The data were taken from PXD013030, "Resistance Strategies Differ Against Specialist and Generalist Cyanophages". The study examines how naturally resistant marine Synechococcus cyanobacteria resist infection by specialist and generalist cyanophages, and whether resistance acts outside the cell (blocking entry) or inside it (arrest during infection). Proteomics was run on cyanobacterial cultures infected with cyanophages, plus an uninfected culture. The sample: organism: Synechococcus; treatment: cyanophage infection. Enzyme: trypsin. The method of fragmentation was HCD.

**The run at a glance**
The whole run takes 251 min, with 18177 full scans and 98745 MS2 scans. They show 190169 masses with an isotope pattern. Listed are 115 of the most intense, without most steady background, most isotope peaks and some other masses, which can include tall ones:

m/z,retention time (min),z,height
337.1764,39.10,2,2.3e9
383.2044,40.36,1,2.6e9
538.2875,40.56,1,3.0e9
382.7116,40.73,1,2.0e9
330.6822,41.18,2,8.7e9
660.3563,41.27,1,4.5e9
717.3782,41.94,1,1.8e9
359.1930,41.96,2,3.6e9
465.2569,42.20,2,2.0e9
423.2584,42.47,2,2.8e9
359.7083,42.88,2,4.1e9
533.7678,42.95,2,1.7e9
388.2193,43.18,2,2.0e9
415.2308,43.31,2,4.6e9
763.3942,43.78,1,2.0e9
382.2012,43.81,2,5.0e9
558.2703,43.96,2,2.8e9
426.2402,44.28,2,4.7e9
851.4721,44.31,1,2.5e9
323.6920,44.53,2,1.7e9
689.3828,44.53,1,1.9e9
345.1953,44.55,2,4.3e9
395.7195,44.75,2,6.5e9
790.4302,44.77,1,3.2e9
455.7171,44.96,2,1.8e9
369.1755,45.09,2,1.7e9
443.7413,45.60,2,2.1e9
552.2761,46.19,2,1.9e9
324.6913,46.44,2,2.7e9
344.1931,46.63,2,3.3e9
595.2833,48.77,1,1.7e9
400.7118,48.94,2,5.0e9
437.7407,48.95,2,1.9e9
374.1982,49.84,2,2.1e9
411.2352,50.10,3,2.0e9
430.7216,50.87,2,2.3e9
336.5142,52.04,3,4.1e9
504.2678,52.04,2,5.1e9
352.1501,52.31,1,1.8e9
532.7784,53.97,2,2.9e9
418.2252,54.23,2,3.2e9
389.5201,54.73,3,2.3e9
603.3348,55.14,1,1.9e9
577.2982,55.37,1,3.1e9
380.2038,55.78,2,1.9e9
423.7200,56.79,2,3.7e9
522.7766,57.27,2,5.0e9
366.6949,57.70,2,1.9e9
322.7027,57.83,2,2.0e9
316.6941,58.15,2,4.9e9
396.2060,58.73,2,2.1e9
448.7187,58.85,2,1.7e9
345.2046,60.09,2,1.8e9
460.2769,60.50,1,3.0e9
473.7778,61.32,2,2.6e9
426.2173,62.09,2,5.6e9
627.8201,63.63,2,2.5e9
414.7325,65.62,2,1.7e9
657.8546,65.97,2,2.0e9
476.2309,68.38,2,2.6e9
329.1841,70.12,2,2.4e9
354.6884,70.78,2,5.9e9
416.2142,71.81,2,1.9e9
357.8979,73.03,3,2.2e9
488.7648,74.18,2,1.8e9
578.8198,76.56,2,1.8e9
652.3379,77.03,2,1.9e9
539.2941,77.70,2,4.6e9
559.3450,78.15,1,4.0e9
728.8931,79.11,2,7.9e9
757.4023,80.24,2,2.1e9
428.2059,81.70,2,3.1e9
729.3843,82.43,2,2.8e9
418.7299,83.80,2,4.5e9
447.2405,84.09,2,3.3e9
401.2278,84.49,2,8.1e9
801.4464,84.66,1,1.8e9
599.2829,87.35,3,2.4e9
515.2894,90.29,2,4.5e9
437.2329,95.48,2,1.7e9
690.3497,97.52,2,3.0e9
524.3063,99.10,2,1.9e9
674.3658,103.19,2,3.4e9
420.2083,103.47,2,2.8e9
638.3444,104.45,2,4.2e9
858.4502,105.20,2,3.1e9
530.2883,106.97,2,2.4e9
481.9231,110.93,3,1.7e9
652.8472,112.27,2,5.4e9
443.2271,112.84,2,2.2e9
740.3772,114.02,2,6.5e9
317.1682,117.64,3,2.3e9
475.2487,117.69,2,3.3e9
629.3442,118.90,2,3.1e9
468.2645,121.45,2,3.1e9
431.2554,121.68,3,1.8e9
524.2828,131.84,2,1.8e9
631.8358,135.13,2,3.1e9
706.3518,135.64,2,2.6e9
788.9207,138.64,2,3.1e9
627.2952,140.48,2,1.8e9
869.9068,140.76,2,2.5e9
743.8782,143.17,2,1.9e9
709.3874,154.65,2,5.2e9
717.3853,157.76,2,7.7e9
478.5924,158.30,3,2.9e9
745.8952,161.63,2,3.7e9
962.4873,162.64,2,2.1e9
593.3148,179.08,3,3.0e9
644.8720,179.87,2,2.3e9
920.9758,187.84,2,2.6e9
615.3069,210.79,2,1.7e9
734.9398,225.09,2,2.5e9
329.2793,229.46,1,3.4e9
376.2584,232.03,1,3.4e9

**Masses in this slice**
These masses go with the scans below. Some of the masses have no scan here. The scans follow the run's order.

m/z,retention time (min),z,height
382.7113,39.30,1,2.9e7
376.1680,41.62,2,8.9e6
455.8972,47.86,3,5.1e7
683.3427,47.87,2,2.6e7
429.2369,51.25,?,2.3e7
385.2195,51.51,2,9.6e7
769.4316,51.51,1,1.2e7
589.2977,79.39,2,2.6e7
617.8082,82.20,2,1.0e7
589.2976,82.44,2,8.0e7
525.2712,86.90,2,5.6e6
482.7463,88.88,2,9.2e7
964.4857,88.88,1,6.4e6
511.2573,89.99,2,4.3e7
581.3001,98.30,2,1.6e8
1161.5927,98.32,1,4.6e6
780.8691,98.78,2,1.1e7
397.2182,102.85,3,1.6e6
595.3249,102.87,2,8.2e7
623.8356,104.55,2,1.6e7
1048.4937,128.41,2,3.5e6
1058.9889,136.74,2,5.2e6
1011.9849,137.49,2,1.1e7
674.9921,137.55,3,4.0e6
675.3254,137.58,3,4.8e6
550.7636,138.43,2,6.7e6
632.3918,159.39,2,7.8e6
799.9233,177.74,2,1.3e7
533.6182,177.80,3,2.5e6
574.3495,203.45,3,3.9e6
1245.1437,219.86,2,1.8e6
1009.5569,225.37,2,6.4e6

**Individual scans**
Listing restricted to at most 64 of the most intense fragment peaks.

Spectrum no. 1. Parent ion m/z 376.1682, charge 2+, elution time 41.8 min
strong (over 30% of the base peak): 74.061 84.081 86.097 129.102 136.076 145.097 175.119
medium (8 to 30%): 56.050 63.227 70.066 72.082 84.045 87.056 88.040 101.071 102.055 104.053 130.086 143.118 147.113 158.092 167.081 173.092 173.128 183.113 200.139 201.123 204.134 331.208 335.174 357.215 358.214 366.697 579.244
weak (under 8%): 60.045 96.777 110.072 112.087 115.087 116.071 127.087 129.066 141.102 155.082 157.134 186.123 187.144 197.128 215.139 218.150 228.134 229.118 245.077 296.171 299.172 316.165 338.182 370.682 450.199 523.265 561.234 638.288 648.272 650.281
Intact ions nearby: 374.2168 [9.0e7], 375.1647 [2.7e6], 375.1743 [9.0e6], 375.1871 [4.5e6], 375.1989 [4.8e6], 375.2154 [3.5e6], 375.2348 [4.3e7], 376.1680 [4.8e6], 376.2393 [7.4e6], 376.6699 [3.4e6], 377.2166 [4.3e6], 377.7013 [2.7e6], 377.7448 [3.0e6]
Candidate: TAEDMGK
Match confidence: confident
Also possible: nothing close
Marked peaks:
74.061: a1
84.045: imm(E-H2O)
84.081: imm(K-NH3)
88.040: imm(D)
102.055: imm(E)
104.053: imm(M)
129.102: y1-H2O
130.086: y1-NH3
145.097: a2
147.113: y1
155.082: b2-H2O
173.092: b2
186.123: y2-H2O
204.134: y2
335.174: y3
450.199: y4
561.234: y5-H2O
579.244: y5
650.281: y6

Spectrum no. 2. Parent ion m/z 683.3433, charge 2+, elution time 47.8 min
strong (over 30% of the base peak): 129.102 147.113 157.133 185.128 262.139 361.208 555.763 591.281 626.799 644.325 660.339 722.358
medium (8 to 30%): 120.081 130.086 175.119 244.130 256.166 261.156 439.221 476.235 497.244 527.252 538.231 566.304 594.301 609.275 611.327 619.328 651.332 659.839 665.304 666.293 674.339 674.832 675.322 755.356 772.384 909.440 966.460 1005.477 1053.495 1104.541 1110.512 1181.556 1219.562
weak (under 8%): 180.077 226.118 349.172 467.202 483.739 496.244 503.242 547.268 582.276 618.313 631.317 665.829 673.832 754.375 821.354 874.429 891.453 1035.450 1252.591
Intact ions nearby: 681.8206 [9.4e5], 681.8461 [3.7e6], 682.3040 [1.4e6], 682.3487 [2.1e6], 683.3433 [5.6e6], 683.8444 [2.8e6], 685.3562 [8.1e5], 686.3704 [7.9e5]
Candidate: IAAGSGHQPADVDK
Match confidence: confident
Also possible: nothing close
Marked peaks:
129.102: y1-H2O
130.086: y1-NH3
147.113: y1
157.133: a2
185.128: b2
226.118: int QP
244.130: y2-H2O
256.166: b3
262.139: y2
361.208: y3
476.235: y4
483.739: y9 2+
503.242: b11 2+
527.252: y10 2+
547.268: y5
555.763: y11 2+
566.304: a7
582.276: y12-H2O 2+
591.281: y12 2+
594.301: b7
626.799: y13 2+
644.325: y6
674.339: p-H2O 2+
674.832: p-NH3 2+
722.358: b8
754.375: y7-H2O
755.356: y7-NH3
772.384: y7
909.440: y8
966.460: y9
1005.477: b11
1053.495: y10
1104.541: b12
1110.512: y11
1181.556: y12
1219.562: b13
1252.591: y13

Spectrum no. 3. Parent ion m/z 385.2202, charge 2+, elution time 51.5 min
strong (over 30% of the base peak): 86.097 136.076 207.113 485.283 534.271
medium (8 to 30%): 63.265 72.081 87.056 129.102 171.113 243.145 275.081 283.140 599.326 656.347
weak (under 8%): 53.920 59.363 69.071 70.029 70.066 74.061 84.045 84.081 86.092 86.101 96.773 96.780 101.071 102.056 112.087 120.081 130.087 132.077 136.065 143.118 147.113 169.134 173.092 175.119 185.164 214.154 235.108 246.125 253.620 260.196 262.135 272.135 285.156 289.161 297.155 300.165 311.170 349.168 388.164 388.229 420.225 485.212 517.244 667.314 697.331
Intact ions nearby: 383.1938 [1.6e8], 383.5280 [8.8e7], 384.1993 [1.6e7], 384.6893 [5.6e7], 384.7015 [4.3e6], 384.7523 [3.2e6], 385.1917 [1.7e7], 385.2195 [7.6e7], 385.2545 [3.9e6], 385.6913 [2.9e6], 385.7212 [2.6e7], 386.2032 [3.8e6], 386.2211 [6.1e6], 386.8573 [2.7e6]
Candidate: IGNPVNR
Match confidence: confident
Also possible: nothing close
Marked peaks:
70.066: imm(P)
72.081: imm(V)
86.097: imm(L/I)
87.056: imm(N)
112.087: imm(R-NH3)
143.118: a2
171.113: b2
175.119: y1
243.145: y4 2+
272.135: y2-NH3
285.156: b3
289.161: y2
300.165: y5 2+
311.170: int NPV
388.229: y3
485.283: y4
599.326: y5
656.347: y6

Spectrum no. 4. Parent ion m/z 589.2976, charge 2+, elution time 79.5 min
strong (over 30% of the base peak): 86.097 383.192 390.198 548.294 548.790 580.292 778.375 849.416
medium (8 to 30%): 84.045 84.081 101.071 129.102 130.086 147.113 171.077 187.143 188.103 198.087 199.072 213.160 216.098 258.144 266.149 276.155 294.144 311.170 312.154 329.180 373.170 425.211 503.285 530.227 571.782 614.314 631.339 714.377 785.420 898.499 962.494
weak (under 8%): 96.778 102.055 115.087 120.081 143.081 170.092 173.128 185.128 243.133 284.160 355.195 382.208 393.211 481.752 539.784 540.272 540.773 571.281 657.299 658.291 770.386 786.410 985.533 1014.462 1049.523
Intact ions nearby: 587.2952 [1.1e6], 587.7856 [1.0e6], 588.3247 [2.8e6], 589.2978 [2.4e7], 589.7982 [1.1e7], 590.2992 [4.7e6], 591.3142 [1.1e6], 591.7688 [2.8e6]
Candidate: QSLAM(+15.99)QLNEK
Match confidence: confident
Also possible: nothing close
Marked peaks:
84.045: imm(E-H2O)
84.081: imm(K-NH3)
86.097: imm(L/I)
101.071: a1
102.055: imm(E)
129.102: y1-H2O
130.086: y1-NH3
147.113: y1
185.128: int LA
188.103: a2
198.087: b2-H2O
199.072: b2-NH3
216.098: b2
258.144: y2-H2O
276.155: y2
311.170: b3-H2O
312.154: b3-NH3
329.180: b3
373.170: y3-NH3
382.208: b4-H2O
383.192: b4-NH3
390.198: y3
393.211: y7-CH4SO 2+
425.211: y7 2+
481.752: y8 2+
503.285: y4
530.227: b5-NH3
580.292: p-H2O 2+
614.314: y5-NH3
631.339: y5
657.299: b6-H2O
658.291: b6-NH3
714.377: y6-CH4SO
770.386: b7-H2O
778.375: y6
849.416: y7
898.499: y8-CH4SO
962.494: y8
985.533: y9-CH4SO
1014.462: b9-NH3
1049.523: y9

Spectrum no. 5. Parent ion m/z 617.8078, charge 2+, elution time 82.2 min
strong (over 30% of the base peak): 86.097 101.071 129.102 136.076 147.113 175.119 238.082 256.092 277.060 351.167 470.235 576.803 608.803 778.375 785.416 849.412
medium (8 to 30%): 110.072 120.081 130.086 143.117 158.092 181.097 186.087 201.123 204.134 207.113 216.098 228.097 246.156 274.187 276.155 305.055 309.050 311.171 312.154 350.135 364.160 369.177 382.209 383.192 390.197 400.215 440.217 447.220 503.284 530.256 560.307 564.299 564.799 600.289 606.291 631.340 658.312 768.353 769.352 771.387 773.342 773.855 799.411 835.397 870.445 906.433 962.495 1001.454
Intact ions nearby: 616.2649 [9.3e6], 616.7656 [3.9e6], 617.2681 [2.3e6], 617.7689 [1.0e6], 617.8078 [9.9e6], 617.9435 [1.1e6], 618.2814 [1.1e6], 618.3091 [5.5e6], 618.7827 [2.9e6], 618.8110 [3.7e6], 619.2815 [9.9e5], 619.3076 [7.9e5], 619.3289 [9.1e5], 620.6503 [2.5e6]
Against scan 4, this peptide measures about 57.02 Da heavier. Shared peaks include that scan's y1, y2, y3, y4, y5, y6, y7 and y8.
Candidate: (+57.02)-QSLAM(+15.99)QLNEK
Match confidence: possible
Also possible: nothing close
Marked peaks:
86.097: imm(L/I)
101.071: imm(Q)
129.102: y1-H2O
130.086: y1-NH3
147.113: y1
158.092: a1
186.087: b1
256.092: b2-NH3
276.155: y2
369.177: b3-NH3
390.197: y3
440.217: b4-NH3
503.284: y4
608.803: p-H2O 2+
631.340: y5
778.375: y6
785.416: y7-CH4SO
849.412: y7
962.495: y8

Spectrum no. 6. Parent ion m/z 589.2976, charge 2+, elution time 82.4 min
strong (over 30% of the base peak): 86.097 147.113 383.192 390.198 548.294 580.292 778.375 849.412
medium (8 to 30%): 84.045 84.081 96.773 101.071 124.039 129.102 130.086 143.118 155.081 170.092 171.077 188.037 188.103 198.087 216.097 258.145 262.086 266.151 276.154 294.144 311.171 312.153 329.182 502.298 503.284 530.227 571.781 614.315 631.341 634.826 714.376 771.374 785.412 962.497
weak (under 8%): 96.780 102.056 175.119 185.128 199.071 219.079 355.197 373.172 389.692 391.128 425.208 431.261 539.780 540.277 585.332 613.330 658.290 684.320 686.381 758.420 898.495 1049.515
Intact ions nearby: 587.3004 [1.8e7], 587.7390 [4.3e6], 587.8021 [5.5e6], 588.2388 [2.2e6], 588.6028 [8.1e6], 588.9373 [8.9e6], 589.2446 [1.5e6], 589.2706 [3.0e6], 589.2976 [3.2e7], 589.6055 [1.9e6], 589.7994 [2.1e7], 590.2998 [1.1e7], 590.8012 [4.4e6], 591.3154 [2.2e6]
Same precursor as scan 4, but 3 min later. Recurring here: that scan's y2, y3, y4, y5, y6, y7, y7 2+ and y8.
Candidate: QSLAM(+15.99)QLNEK
Match confidence: confident
Also possible: nothing close
Marked peaks:
84.045: imm(E-H2O)
84.081: imm(K-NH3)
86.097: imm(L/I)
101.071: a1
102.056: imm(E)
129.102: y1-H2O
130.086: y1-NH3
147.113: y1
185.128: int LA
188.103: a2
198.087: b2-H2O
199.071: b2-NH3
216.097: b2
219.079: int AM(+15.99)
258.145: y2-H2O
276.154: y2
311.171: b3-H2O
312.153: b3-NH3
329.182: b3
373.172: y3-NH3
383.192: b4-NH3
389.692: y6 2+
390.198: y3
425.208: y7 2+
503.284: y4
530.227: b5-NH3
580.292: p-H2O 2+
613.330: y5-H2O
614.315: y5-NH3
631.341: y5
658.290: b6-NH3
714.376: y6-CH4SO
771.374: b7-NH3
778.375: y6
785.412: y7-CH4SO
849.412: y7
898.495: y8-CH4SO
962.497: y8

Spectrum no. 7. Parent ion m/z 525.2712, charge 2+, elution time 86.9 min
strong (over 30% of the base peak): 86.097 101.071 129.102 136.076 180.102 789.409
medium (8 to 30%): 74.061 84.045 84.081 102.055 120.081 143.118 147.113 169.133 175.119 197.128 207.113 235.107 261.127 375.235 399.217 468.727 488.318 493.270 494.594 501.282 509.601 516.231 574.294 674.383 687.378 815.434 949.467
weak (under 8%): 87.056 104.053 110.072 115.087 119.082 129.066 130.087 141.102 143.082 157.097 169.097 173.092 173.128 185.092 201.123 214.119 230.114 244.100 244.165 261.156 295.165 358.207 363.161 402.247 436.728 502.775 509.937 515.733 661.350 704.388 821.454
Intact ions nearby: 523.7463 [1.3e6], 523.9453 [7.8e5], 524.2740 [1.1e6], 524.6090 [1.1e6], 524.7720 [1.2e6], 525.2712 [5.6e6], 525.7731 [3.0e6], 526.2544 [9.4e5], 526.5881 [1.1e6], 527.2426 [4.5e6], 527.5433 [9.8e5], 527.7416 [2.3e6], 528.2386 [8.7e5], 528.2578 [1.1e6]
Candidate: AYQLGDQVR
Match confidence: confident
Also possible: nothing close
Marked peaks:
84.045: imm(Q-NH3)
86.097: imm(L/I)
101.071: imm(Q)
136.076: imm(Y)
175.119: y1
207.113: a2
235.107: b2
399.217: y7-H2O 2+
402.247: y3
574.294: y5
687.378: y6
815.434: y7

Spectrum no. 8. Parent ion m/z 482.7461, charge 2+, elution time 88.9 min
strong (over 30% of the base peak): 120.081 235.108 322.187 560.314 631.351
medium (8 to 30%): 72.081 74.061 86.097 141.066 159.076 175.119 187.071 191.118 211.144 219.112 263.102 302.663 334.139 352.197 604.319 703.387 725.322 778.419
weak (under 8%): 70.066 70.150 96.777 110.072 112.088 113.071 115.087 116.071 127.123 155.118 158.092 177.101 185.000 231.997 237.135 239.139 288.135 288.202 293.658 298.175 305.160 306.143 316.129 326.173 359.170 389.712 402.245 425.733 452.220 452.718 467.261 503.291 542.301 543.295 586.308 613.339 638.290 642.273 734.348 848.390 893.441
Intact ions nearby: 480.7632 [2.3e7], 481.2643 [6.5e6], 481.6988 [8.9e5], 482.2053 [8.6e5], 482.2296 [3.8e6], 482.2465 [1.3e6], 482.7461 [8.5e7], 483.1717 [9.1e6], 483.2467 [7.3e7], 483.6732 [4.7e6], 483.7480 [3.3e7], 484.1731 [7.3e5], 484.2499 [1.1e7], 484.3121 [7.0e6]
Candidate: ADFAGTNLR
Match confidence: confident
Also possible: nothing close
Marked peaks:
74.061: imm(T)
86.097: imm(L/I)
112.088: imm(R-NH3)
120.081: imm(F)
158.092: y1-NH3
159.076: a2
175.119: y1
187.071: b2
191.118: int FA-CO
219.112: int FA
235.108: int DF-CO
263.102: int DF
288.202: y2
306.143: a3
316.129: b3-H2O
334.139: b3
389.712: y7 2+
402.245: y3
503.291: y4
542.301: y5-H2O
560.314: y5
613.339: y6-H2O
631.351: y6
778.419: y7
893.441: y8

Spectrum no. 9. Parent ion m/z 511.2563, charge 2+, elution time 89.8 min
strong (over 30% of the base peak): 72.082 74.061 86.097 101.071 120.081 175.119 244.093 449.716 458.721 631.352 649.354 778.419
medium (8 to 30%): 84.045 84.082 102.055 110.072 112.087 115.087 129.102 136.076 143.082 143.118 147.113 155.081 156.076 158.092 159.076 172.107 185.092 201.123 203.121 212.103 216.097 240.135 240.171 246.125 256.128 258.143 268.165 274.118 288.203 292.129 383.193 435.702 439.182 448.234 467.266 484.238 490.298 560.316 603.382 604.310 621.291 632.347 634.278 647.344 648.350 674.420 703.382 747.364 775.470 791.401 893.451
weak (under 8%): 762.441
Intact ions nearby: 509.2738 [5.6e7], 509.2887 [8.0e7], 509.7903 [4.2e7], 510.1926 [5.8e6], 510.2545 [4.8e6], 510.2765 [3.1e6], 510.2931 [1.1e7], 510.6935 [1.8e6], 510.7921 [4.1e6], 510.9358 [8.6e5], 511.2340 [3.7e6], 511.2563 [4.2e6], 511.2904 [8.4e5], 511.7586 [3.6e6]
Relative to scan 8, this peptide measures about 57.02 Da heavier. Shared peaks include that scan's y1, y2, y5, y6, y7 and y8. Shifted by that mass: that scan's b2 to 244.093.
Candidate: (+57.02)-ADFAGTNLR
Match confidence: likely
Also possible: nothing close
Marked peaks:
74.061: imm(T)
86.097: imm(L/I)
101.071: a1
112.087: imm(R-NH3)
120.081: imm(F)
158.092: y1-NH3
175.119: y1
216.097: a2
244.093: b2
288.203: y2
560.316: y5
631.352: y6
778.419: y7
893.451: y8

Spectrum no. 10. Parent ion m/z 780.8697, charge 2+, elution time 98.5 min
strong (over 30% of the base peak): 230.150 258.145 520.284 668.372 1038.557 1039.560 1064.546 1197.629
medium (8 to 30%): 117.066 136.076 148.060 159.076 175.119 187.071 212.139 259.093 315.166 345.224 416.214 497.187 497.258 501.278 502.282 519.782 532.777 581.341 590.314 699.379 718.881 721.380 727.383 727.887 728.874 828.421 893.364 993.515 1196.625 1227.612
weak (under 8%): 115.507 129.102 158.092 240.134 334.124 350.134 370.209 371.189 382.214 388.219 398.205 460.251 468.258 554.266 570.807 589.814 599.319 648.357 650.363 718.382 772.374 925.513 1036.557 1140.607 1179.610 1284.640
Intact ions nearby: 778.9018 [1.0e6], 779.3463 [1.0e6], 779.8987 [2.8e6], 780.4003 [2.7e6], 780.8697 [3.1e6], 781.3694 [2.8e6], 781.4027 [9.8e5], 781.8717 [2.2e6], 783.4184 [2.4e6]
Candidate: RPDVISPGGNAYGEE
Match confidence: confident
Also possible: nothing close
Marked peaks:
136.076: imm(Y)
148.060: y1
259.093: y2-H2O
334.124: y3
350.134: int YGE
468.258: b4
497.187: y4
497.258: b10 2+
532.777: b11 2+
581.341: b5
650.363: b6-H2O
668.372: b6
893.364: y9
993.515: b10
1036.557: a11
1064.546: b11
1227.612: b12
1284.640: b13

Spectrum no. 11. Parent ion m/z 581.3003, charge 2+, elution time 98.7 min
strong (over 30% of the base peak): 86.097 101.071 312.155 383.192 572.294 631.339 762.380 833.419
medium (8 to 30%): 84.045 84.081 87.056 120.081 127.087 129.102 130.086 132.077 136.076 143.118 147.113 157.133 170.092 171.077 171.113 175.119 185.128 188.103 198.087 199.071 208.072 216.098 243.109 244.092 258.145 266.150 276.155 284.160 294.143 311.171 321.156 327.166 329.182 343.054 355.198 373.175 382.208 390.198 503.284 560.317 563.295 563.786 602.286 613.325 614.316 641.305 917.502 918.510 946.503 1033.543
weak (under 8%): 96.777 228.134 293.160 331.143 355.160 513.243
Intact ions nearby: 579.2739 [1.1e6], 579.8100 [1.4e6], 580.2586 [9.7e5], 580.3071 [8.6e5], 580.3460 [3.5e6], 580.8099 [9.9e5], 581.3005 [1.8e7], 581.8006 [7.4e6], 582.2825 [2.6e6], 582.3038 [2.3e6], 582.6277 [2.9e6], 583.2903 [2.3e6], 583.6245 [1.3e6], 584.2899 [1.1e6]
Against scan 4, the neutral mass is about 15.99 Da lighter. The peaks in common include scan 4's b2, b3, y1, y2, y3, y4 and y5. Moved by the same mass: scan 4's y6 to 762.380, y7 to 833.419, y8 to 946.503, y9 to 1033.543.
Candidate: QSLAMQLNEK
Match confidence: confident
Also possible: nothing close
Marked peaks:
84.045: imm(E-H2O)
84.081: imm(K-NH3)
86.097: imm(L/I)
87.056: imm(N)
101.071: a1
129.102: y1-H2O
130.086: y1-NH3
147.113: y1
157.133: int LA-CO
185.128: int LA
188.103: a2
198.087: b2-H2O
199.071: b2-NH3
216.098: b2
228.134: int LN
244.092: int NE
258.145: y2-H2O
276.155: y2
311.171: b3-H2O
312.155: b3-NH3
329.182: b3
331.143: int AMQ
373.175: y3-NH3
382.208: b4-H2O
383.192: b4-NH3
390.198: y3
503.284: y4
513.243: b5-H2O
572.294: p-H2O 2+
613.325: y5-H2O
614.316: y5-NH3
631.339: y5
641.305: b6-H2O
762.380: y6
833.419: y7
946.503: y8
1033.543: y9

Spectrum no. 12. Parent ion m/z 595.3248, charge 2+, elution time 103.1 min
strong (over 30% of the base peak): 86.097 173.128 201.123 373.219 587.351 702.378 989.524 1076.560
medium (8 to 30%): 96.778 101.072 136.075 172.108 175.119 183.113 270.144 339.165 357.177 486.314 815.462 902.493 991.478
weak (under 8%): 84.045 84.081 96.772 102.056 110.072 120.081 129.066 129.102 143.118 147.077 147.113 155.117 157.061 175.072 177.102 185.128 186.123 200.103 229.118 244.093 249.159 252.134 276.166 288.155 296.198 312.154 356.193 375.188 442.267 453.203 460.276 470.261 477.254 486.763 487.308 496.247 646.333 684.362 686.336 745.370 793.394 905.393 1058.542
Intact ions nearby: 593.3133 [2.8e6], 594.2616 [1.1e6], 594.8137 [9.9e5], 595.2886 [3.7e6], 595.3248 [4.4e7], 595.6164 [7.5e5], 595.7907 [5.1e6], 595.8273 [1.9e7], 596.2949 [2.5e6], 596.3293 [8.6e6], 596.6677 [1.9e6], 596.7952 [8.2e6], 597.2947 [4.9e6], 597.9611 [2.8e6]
Candidate: LSSSIDTIPTR
Match confidence: confident
Also possible: nothing close
Marked peaks:
86.097: imm(L/I)
147.077: int SS-CO
157.061: int SS-H2O
173.128: a2
175.072: int SS
175.119: y1
183.113: b2-H2O
201.123: b2
229.118: int ID
270.144: b3-H2O
276.166: y2
288.155: b3
356.193: y3-NH3
357.177: b4-H2O
373.219: y3
375.188: b4
470.261: b5-H2O
587.351: y5
684.362: y6-H2O
686.336: b7-H2O
702.378: y6
815.462: y7
902.493: y8
989.524: y9
1058.542: y10-H2O
1076.560: y10

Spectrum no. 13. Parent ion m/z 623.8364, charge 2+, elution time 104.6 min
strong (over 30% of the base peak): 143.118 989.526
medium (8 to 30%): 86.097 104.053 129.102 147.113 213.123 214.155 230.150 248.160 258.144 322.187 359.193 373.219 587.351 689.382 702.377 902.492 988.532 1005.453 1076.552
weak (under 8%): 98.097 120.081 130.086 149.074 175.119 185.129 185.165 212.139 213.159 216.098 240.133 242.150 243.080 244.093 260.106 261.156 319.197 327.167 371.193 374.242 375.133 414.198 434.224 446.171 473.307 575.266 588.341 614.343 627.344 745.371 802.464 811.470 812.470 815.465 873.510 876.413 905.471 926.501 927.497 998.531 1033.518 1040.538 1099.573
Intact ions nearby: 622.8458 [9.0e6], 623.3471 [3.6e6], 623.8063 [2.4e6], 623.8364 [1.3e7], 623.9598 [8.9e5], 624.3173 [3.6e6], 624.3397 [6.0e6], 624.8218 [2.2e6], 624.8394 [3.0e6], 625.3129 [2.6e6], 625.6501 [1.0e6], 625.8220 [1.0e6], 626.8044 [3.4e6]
Relative to scan 12, this peptide measures about 57.02 Da heavier. Recurring here: scan 12's y1, y3, y5, y6, y7, y8, y9 and y10. Shifted by that mass: scan 12's b2 to 258.144.
Candidate: (+57.02)-LSSSIDTIPTR
Match confidence: probable
Also possible: nothing close
Marked peaks:
86.097: imm(L/I)
143.118: a1
175.119: y1
230.150: a2
240.133: b2-H2O
258.144: b2
327.167: b3-H2O
373.219: y3
414.198: b4-H2O
587.351: y5
702.377: y6
815.465: y7
902.492: y8
989.526: y9
1076.552: y10

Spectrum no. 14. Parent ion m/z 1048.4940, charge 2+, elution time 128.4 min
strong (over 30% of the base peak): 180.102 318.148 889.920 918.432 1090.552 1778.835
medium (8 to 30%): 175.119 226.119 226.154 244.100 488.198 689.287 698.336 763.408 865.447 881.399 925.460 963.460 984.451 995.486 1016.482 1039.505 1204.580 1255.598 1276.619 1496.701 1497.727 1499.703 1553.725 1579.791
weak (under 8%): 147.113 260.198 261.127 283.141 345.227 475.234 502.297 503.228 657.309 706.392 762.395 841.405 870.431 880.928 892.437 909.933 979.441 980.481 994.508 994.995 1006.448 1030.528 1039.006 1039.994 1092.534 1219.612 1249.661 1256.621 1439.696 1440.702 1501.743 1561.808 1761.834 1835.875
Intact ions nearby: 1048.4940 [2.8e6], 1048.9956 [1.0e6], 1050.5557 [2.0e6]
Candidate: (+57.02)-LM(+15.99)PQGGYGEPTEGGFNQIK
Match confidence: likely
Also possible: nothing close
Marked peaks:
147.113: y1
226.119: int PQ
260.198: y2
283.141: int PQG
318.148: b2
502.297: y4
503.228: int PQGGY
657.309: b6
706.392: y6
763.408: y7
841.405: y16 2+
880.928: y17-H2O 2+
881.399: y17-NH3 2+
889.920: y17 2+
892.437: y8
1006.448: b9
1039.505: p-H2O 2+
1039.994: p-NH3 2+
1090.552: y10
1219.612: y11
1276.619: y12
1439.696: y13
1440.702: y13 13C
1496.701: y14
1553.725: y15
1761.834: y17-NH3
1778.835: y17

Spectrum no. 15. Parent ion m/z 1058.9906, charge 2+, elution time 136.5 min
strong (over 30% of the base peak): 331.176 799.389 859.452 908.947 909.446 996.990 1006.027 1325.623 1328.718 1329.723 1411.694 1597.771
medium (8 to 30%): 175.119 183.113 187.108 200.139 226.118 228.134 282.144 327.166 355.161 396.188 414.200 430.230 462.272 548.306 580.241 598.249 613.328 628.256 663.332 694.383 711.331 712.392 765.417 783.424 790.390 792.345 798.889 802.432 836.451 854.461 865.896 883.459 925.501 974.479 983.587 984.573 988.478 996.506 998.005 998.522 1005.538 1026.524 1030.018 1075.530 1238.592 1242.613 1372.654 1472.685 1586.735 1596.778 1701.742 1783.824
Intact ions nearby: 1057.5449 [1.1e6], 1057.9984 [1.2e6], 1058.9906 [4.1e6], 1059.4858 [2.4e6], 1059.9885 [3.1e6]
Candidate: SVSAADNFSYTDPVDGSVTK(+57.02)
Match confidence: unlikely
Also possible: SVSAADNFSYTDPVD(+57.02)GSVTK (unlikely)
The fragments leave the site open.
Marked peaks, assuming the first:
187.108: b2
327.166: b4-H2O
548.306: y5
628.256: b7-NH3
663.332: y6
859.452: y8
974.479: y9
1075.530: y10
1238.592: y11
1325.623: y12
1472.685: y13
1586.735: y14

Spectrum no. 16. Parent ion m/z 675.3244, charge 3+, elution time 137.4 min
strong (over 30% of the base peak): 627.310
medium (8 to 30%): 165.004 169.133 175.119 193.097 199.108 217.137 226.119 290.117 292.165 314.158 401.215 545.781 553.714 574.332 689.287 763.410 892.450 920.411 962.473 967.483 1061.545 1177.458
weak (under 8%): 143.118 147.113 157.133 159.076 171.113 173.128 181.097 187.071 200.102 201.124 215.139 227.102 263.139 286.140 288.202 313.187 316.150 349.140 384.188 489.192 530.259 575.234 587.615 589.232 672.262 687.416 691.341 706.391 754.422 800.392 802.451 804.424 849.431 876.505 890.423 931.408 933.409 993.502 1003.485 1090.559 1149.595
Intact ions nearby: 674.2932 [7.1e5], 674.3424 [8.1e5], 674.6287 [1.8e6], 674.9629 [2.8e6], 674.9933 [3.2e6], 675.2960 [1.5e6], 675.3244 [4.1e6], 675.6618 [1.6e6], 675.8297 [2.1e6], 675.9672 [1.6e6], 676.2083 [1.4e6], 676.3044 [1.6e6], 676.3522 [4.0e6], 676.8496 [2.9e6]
Candidate: LMPQGGYGEPTEGGFNQIK with an M+1 precursor
Match confidence: probable
Also possible: nothing close
Marked peaks:
147.113: y1
217.137: a2
545.781: y10 2+
706.391: y6
763.410: y7
892.450: y8
933.409: b9
993.502: y9
1090.559: y10

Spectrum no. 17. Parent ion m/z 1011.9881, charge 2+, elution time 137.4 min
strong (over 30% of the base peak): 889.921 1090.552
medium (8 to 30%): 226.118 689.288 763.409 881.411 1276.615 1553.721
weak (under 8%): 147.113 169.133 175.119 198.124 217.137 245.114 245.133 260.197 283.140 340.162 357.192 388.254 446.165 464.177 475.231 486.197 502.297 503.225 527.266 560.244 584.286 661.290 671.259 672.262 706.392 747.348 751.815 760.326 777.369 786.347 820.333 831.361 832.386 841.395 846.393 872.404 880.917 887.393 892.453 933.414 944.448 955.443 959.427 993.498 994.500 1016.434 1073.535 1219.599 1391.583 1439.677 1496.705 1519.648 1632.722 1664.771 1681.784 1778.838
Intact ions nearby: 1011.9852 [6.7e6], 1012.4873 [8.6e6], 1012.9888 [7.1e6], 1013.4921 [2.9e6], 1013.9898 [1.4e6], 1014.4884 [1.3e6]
Candidate: LMPQGGYGEPTEGGFNQIK
Match confidence: confident
Also possible: nothing close
Marked peaks:
147.113: y1
198.124: int PQ-CO
217.137: a2
226.118: int PQ
245.133: b2
260.197: y2
283.140: int PQG
340.162: int PQGG
388.254: y3
502.297: y4
503.225: int PQGGY
527.266: b5
560.244: int PQGGYG
584.286: b6
706.392: y6
747.348: b7
763.409: y7
777.369: y15 2+
832.386: y16-H2O 2+
841.395: y16 2+
880.917: y17-H2O 2+
881.411: y17-NH3 2+
889.921: y17 2+
892.453: y8
933.414: b9
955.443: y18 2+
993.498: y9
994.500: y9 13C
1073.535: y10-NH3
1090.552: y10
1219.599: y11
1276.615: y12
1439.677: y13
1496.705: y14
1553.721: y15
1664.771: y16-NH3
1681.784: y16
1778.838: y17

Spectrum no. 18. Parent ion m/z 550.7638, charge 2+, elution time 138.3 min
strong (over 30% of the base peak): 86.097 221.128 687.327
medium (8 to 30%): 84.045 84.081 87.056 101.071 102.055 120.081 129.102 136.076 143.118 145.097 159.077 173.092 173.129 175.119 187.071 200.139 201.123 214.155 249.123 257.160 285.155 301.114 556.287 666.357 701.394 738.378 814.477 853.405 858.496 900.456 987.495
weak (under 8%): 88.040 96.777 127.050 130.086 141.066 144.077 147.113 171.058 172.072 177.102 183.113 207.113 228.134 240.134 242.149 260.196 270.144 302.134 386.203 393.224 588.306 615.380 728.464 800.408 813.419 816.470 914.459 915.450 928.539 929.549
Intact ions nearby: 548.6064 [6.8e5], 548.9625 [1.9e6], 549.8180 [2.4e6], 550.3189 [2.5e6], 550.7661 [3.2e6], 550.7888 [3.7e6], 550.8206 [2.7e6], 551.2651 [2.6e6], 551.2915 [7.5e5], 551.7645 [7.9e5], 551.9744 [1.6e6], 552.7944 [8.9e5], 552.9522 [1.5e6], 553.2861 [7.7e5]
Candidate: GENIMYFAR
Match confidence: confident
Also possible: nothing close
Marked peaks:
84.045: imm(E-H2O)
86.097: imm(L/I)
87.056: imm(N)
102.055: imm(E)
120.081: imm(F)
136.076: imm(Y)
159.077: a2
175.119: y1
187.071: b2
301.114: b3
393.224: y3
556.287: y4
687.327: y5
800.408: y6
914.459: y7

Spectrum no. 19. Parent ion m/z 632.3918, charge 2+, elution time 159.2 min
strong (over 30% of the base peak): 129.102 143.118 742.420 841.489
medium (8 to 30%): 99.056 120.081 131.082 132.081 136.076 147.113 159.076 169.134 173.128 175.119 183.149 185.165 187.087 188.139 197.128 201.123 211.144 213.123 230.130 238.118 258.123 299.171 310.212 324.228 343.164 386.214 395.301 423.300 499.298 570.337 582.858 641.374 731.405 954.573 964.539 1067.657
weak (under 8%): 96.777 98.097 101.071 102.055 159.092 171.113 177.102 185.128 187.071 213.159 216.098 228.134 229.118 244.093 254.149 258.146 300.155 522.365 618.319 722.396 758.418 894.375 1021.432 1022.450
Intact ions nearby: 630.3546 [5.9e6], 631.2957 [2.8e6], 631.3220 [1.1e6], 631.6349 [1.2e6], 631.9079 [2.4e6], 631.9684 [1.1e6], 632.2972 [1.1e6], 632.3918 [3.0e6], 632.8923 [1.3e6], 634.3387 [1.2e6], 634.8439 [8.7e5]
Candidate: VPLLVTAALPNR
Match confidence: confident
Also possible: nothing close
Marked peaks:
169.134: a2
175.119: y1
197.128: b2
310.212: b3
324.228: int PLL
386.214: y3
395.301: a4
423.300: b4
499.298: y4
522.365: b5
570.337: y5
582.858: y11 2+
641.374: y6
742.420: y7
841.489: y8
954.573: y9
1067.657: y10

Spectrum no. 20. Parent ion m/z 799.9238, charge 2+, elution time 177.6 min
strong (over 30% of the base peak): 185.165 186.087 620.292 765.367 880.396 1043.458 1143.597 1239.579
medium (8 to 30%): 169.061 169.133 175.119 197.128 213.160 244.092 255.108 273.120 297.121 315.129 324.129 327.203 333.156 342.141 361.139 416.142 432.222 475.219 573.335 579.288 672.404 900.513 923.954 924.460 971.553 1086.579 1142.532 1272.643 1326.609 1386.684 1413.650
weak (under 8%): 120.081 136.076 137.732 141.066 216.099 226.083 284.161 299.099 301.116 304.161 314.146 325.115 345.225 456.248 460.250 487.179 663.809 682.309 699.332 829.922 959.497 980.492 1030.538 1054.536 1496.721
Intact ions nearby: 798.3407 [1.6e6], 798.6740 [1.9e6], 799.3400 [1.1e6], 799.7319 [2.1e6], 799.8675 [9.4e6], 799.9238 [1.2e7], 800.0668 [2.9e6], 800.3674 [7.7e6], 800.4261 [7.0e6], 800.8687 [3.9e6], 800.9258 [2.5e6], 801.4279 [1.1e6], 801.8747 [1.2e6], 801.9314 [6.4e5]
Candidate: LVNEGDAVEVLDAVR
Match confidence: confident
Also possible: nothing close
Marked peaks:
175.119: y1
185.165: a2
213.160: b2
244.092: int GDA
301.116: int NEG
327.203: b3
345.225: y3
416.142: int NEGD
456.248: b4
460.250: y4
573.335: y5
672.404: y6
682.309: b7-NH3
699.332: b7
900.513: y8
971.553: y9
1086.579: y10
1143.597: y11
1272.643: y12
1386.684: y13
Further peaks fit a co-eluting peptide: ANSSPVYDWFQER [z=2] - b2 186.087, b3 273.120, y2 304.161, y3 432.222, y4 579.288, y5 765.367, y6 880.396, y7 1043.458, y8 1142.532, y9 1239.579, y10 1326.609, y11 1413.650

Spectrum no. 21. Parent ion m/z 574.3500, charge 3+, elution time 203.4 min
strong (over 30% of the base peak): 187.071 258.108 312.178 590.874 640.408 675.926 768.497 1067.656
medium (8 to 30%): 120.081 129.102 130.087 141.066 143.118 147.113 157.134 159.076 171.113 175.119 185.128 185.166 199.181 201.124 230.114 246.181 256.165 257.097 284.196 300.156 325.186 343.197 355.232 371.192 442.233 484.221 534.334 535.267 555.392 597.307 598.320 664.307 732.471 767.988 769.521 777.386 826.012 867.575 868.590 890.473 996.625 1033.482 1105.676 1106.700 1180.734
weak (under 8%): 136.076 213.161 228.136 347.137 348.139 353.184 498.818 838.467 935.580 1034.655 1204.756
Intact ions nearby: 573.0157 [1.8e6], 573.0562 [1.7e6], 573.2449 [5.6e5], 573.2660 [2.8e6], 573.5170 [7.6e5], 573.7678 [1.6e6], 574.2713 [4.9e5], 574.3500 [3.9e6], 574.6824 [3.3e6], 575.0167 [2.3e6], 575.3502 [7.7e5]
Candidate: ADALAVLAEVGRPLVVK
Match confidence: confident
Also possible: nothing close
Marked peaks:
129.102: y1-H2O
130.087: y1-NH3
143.118: int AV-CO
147.113: y1
157.134: int AL-CO
159.076: a2
171.113: int AV
185.128: int AL
185.166: int VL-CO
187.071: b2
213.161: int VL
230.114: a3
246.181: y2
256.165: int ALA
258.108: b3
284.196: int LAV
300.156: int DAL
343.197: a4
353.184: b4-H2O
355.232: int ALAV
371.192: b4
442.233: b5
498.818: y9 2+
534.334: y10 2+
555.392: y5
590.874: y11 2+
640.408: y12 2+
675.926: y13 2+
732.471: y14 2+
767.988: y15 2+
867.575: y8
996.625: y9
1067.656: y10
1180.734: y11

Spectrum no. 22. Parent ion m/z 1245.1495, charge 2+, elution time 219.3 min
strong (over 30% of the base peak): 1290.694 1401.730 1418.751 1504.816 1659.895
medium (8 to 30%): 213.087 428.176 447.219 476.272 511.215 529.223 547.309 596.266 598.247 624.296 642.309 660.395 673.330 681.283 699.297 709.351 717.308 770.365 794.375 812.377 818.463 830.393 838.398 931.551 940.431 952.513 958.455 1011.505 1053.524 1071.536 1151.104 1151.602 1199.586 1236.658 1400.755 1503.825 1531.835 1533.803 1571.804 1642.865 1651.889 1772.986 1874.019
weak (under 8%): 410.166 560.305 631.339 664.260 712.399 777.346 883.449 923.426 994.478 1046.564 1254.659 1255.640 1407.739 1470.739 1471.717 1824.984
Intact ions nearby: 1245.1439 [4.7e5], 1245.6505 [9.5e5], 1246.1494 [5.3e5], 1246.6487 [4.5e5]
Candidate: STPDSQTIQIQPFDISALASIEK
Match confidence: probable
Also possible: nothing close
Marked peaks:
213.087: int PD
428.176: int PDSQ
476.272: y4
529.223: int PDSQT
547.309: y5
598.247: b6-H2O
642.309: int PDSQTI
660.395: y6
699.297: b7-H2O
717.308: b7
812.377: b8-H2O
818.463: y8
830.393: b8
931.551: y9
940.431: b9-H2O
958.455: b9
1046.564: y10
1053.524: b10-H2O
1071.536: b10
1151.104: y21 2+
1151.602: y21 2+ 13C
1199.586: b11
1290.694: y12
1400.755: y13-H2O
1401.730: y13-NH3
1418.751: y13
1531.835: y14
1642.865: y15-NH3
1659.895: y15
1772.986: y16
1874.019: y17

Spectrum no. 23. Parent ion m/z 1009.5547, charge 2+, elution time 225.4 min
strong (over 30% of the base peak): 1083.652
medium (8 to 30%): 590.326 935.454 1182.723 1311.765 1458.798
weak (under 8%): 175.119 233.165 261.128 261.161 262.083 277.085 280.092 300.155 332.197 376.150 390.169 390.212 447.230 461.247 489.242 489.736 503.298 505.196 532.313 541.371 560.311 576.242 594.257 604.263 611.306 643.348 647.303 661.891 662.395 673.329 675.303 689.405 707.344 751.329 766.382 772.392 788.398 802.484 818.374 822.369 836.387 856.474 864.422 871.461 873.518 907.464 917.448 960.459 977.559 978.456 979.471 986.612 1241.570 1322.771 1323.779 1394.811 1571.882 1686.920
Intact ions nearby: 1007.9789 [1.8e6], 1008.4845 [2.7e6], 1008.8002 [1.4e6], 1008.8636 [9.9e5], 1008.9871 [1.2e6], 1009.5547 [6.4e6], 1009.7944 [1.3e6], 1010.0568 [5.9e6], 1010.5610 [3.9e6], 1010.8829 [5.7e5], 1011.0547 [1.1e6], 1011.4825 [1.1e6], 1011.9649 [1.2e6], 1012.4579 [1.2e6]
Candidate: FLADLM(+15.99)EVPIAIVSLGASR
Match confidence: confident
Also possible: nothing close
Marked peaks:
175.119: y1
233.165: a2
261.128: int LM(+15.99)
261.161: b2
277.085: int M(+15.99)E
300.155: int LAD
332.197: b3
390.169: int LM(+15.99)E
390.212: y4
447.230: b4
489.242: int LM(+15.99)EV
503.298: y5
505.196: int DLM(+15.99)E
532.313: a5
560.311: b5
590.326: y6
643.348: b6-CH4SO
689.405: y7
707.344: b6
772.392: b7-CH4SO
802.484: y8
818.374: b7-H2O
836.387: b7
871.461: b8-CH4SO
873.518: y9
907.464: a8
917.448: b8-H2O
935.454: b8
977.559: p-CH4SO 2+
986.612: y10
1083.652: y11
1182.723: y12
1311.765: y13
1394.811: y14-CH4SO
1458.798: y14
1571.882: y15
1686.920: y16

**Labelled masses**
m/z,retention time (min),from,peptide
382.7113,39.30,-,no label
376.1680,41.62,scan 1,TAEDMGK
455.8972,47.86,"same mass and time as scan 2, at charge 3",IAAGSGHQPADVDK
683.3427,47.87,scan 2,IAAGSGHQPADVDK
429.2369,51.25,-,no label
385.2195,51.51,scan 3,IGNPVNR
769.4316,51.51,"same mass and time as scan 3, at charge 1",IGNPVNR
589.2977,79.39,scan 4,QSLAM(+15.99)QLNEK
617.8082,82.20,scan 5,(+57.02)-QSLAM(+15.99)QLNEK (uncertain)
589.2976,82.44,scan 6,QSLAM(+15.99)QLNEK
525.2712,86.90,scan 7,AYQLGDQVR
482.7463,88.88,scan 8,ADFAGTNLR
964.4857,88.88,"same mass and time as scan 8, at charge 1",ADFAGTNLR
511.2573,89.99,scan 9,(+57.02)-ADFAGTNLR (uncertain)
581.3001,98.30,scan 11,QSLAMQLNEK
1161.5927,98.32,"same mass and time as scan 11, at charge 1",QSLAMQLNEK
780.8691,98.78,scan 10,RPDVISPGGNAYGEE
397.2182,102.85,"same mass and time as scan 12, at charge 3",LSSSIDTIPTR
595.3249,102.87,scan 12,LSSSIDTIPTR
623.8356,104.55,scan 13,(+57.02)-LSSSIDTIPTR
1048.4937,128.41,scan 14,(+57.02)-LM(+15.99)PQGGYGEPTEGGFNQIK (uncertain)
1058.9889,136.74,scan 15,SVSAADNFSYTDPVDGSVTK(+57.02) (only a guess)
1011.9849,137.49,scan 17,LMPQGGYGEPTEGGFNQIK
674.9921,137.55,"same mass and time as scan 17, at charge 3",LMPQGGYGEPTEGGFNQIK
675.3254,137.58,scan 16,LMPQGGYGEPTEGGFNQIK with an M+1 precursor
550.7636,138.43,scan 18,GENIMYFAR
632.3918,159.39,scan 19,VPLLVTAALPNR
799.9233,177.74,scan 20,LVNEGDAVEVLDAVR
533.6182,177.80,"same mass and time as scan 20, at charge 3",LVNEGDAVEVLDAVR
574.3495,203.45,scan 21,ADALAVLAEVGRPLVVK
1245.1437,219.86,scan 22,STPDSQTIQIQPFDISALASIEK
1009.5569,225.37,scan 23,FLADLM(+15.99)EVPIAIVSLGASR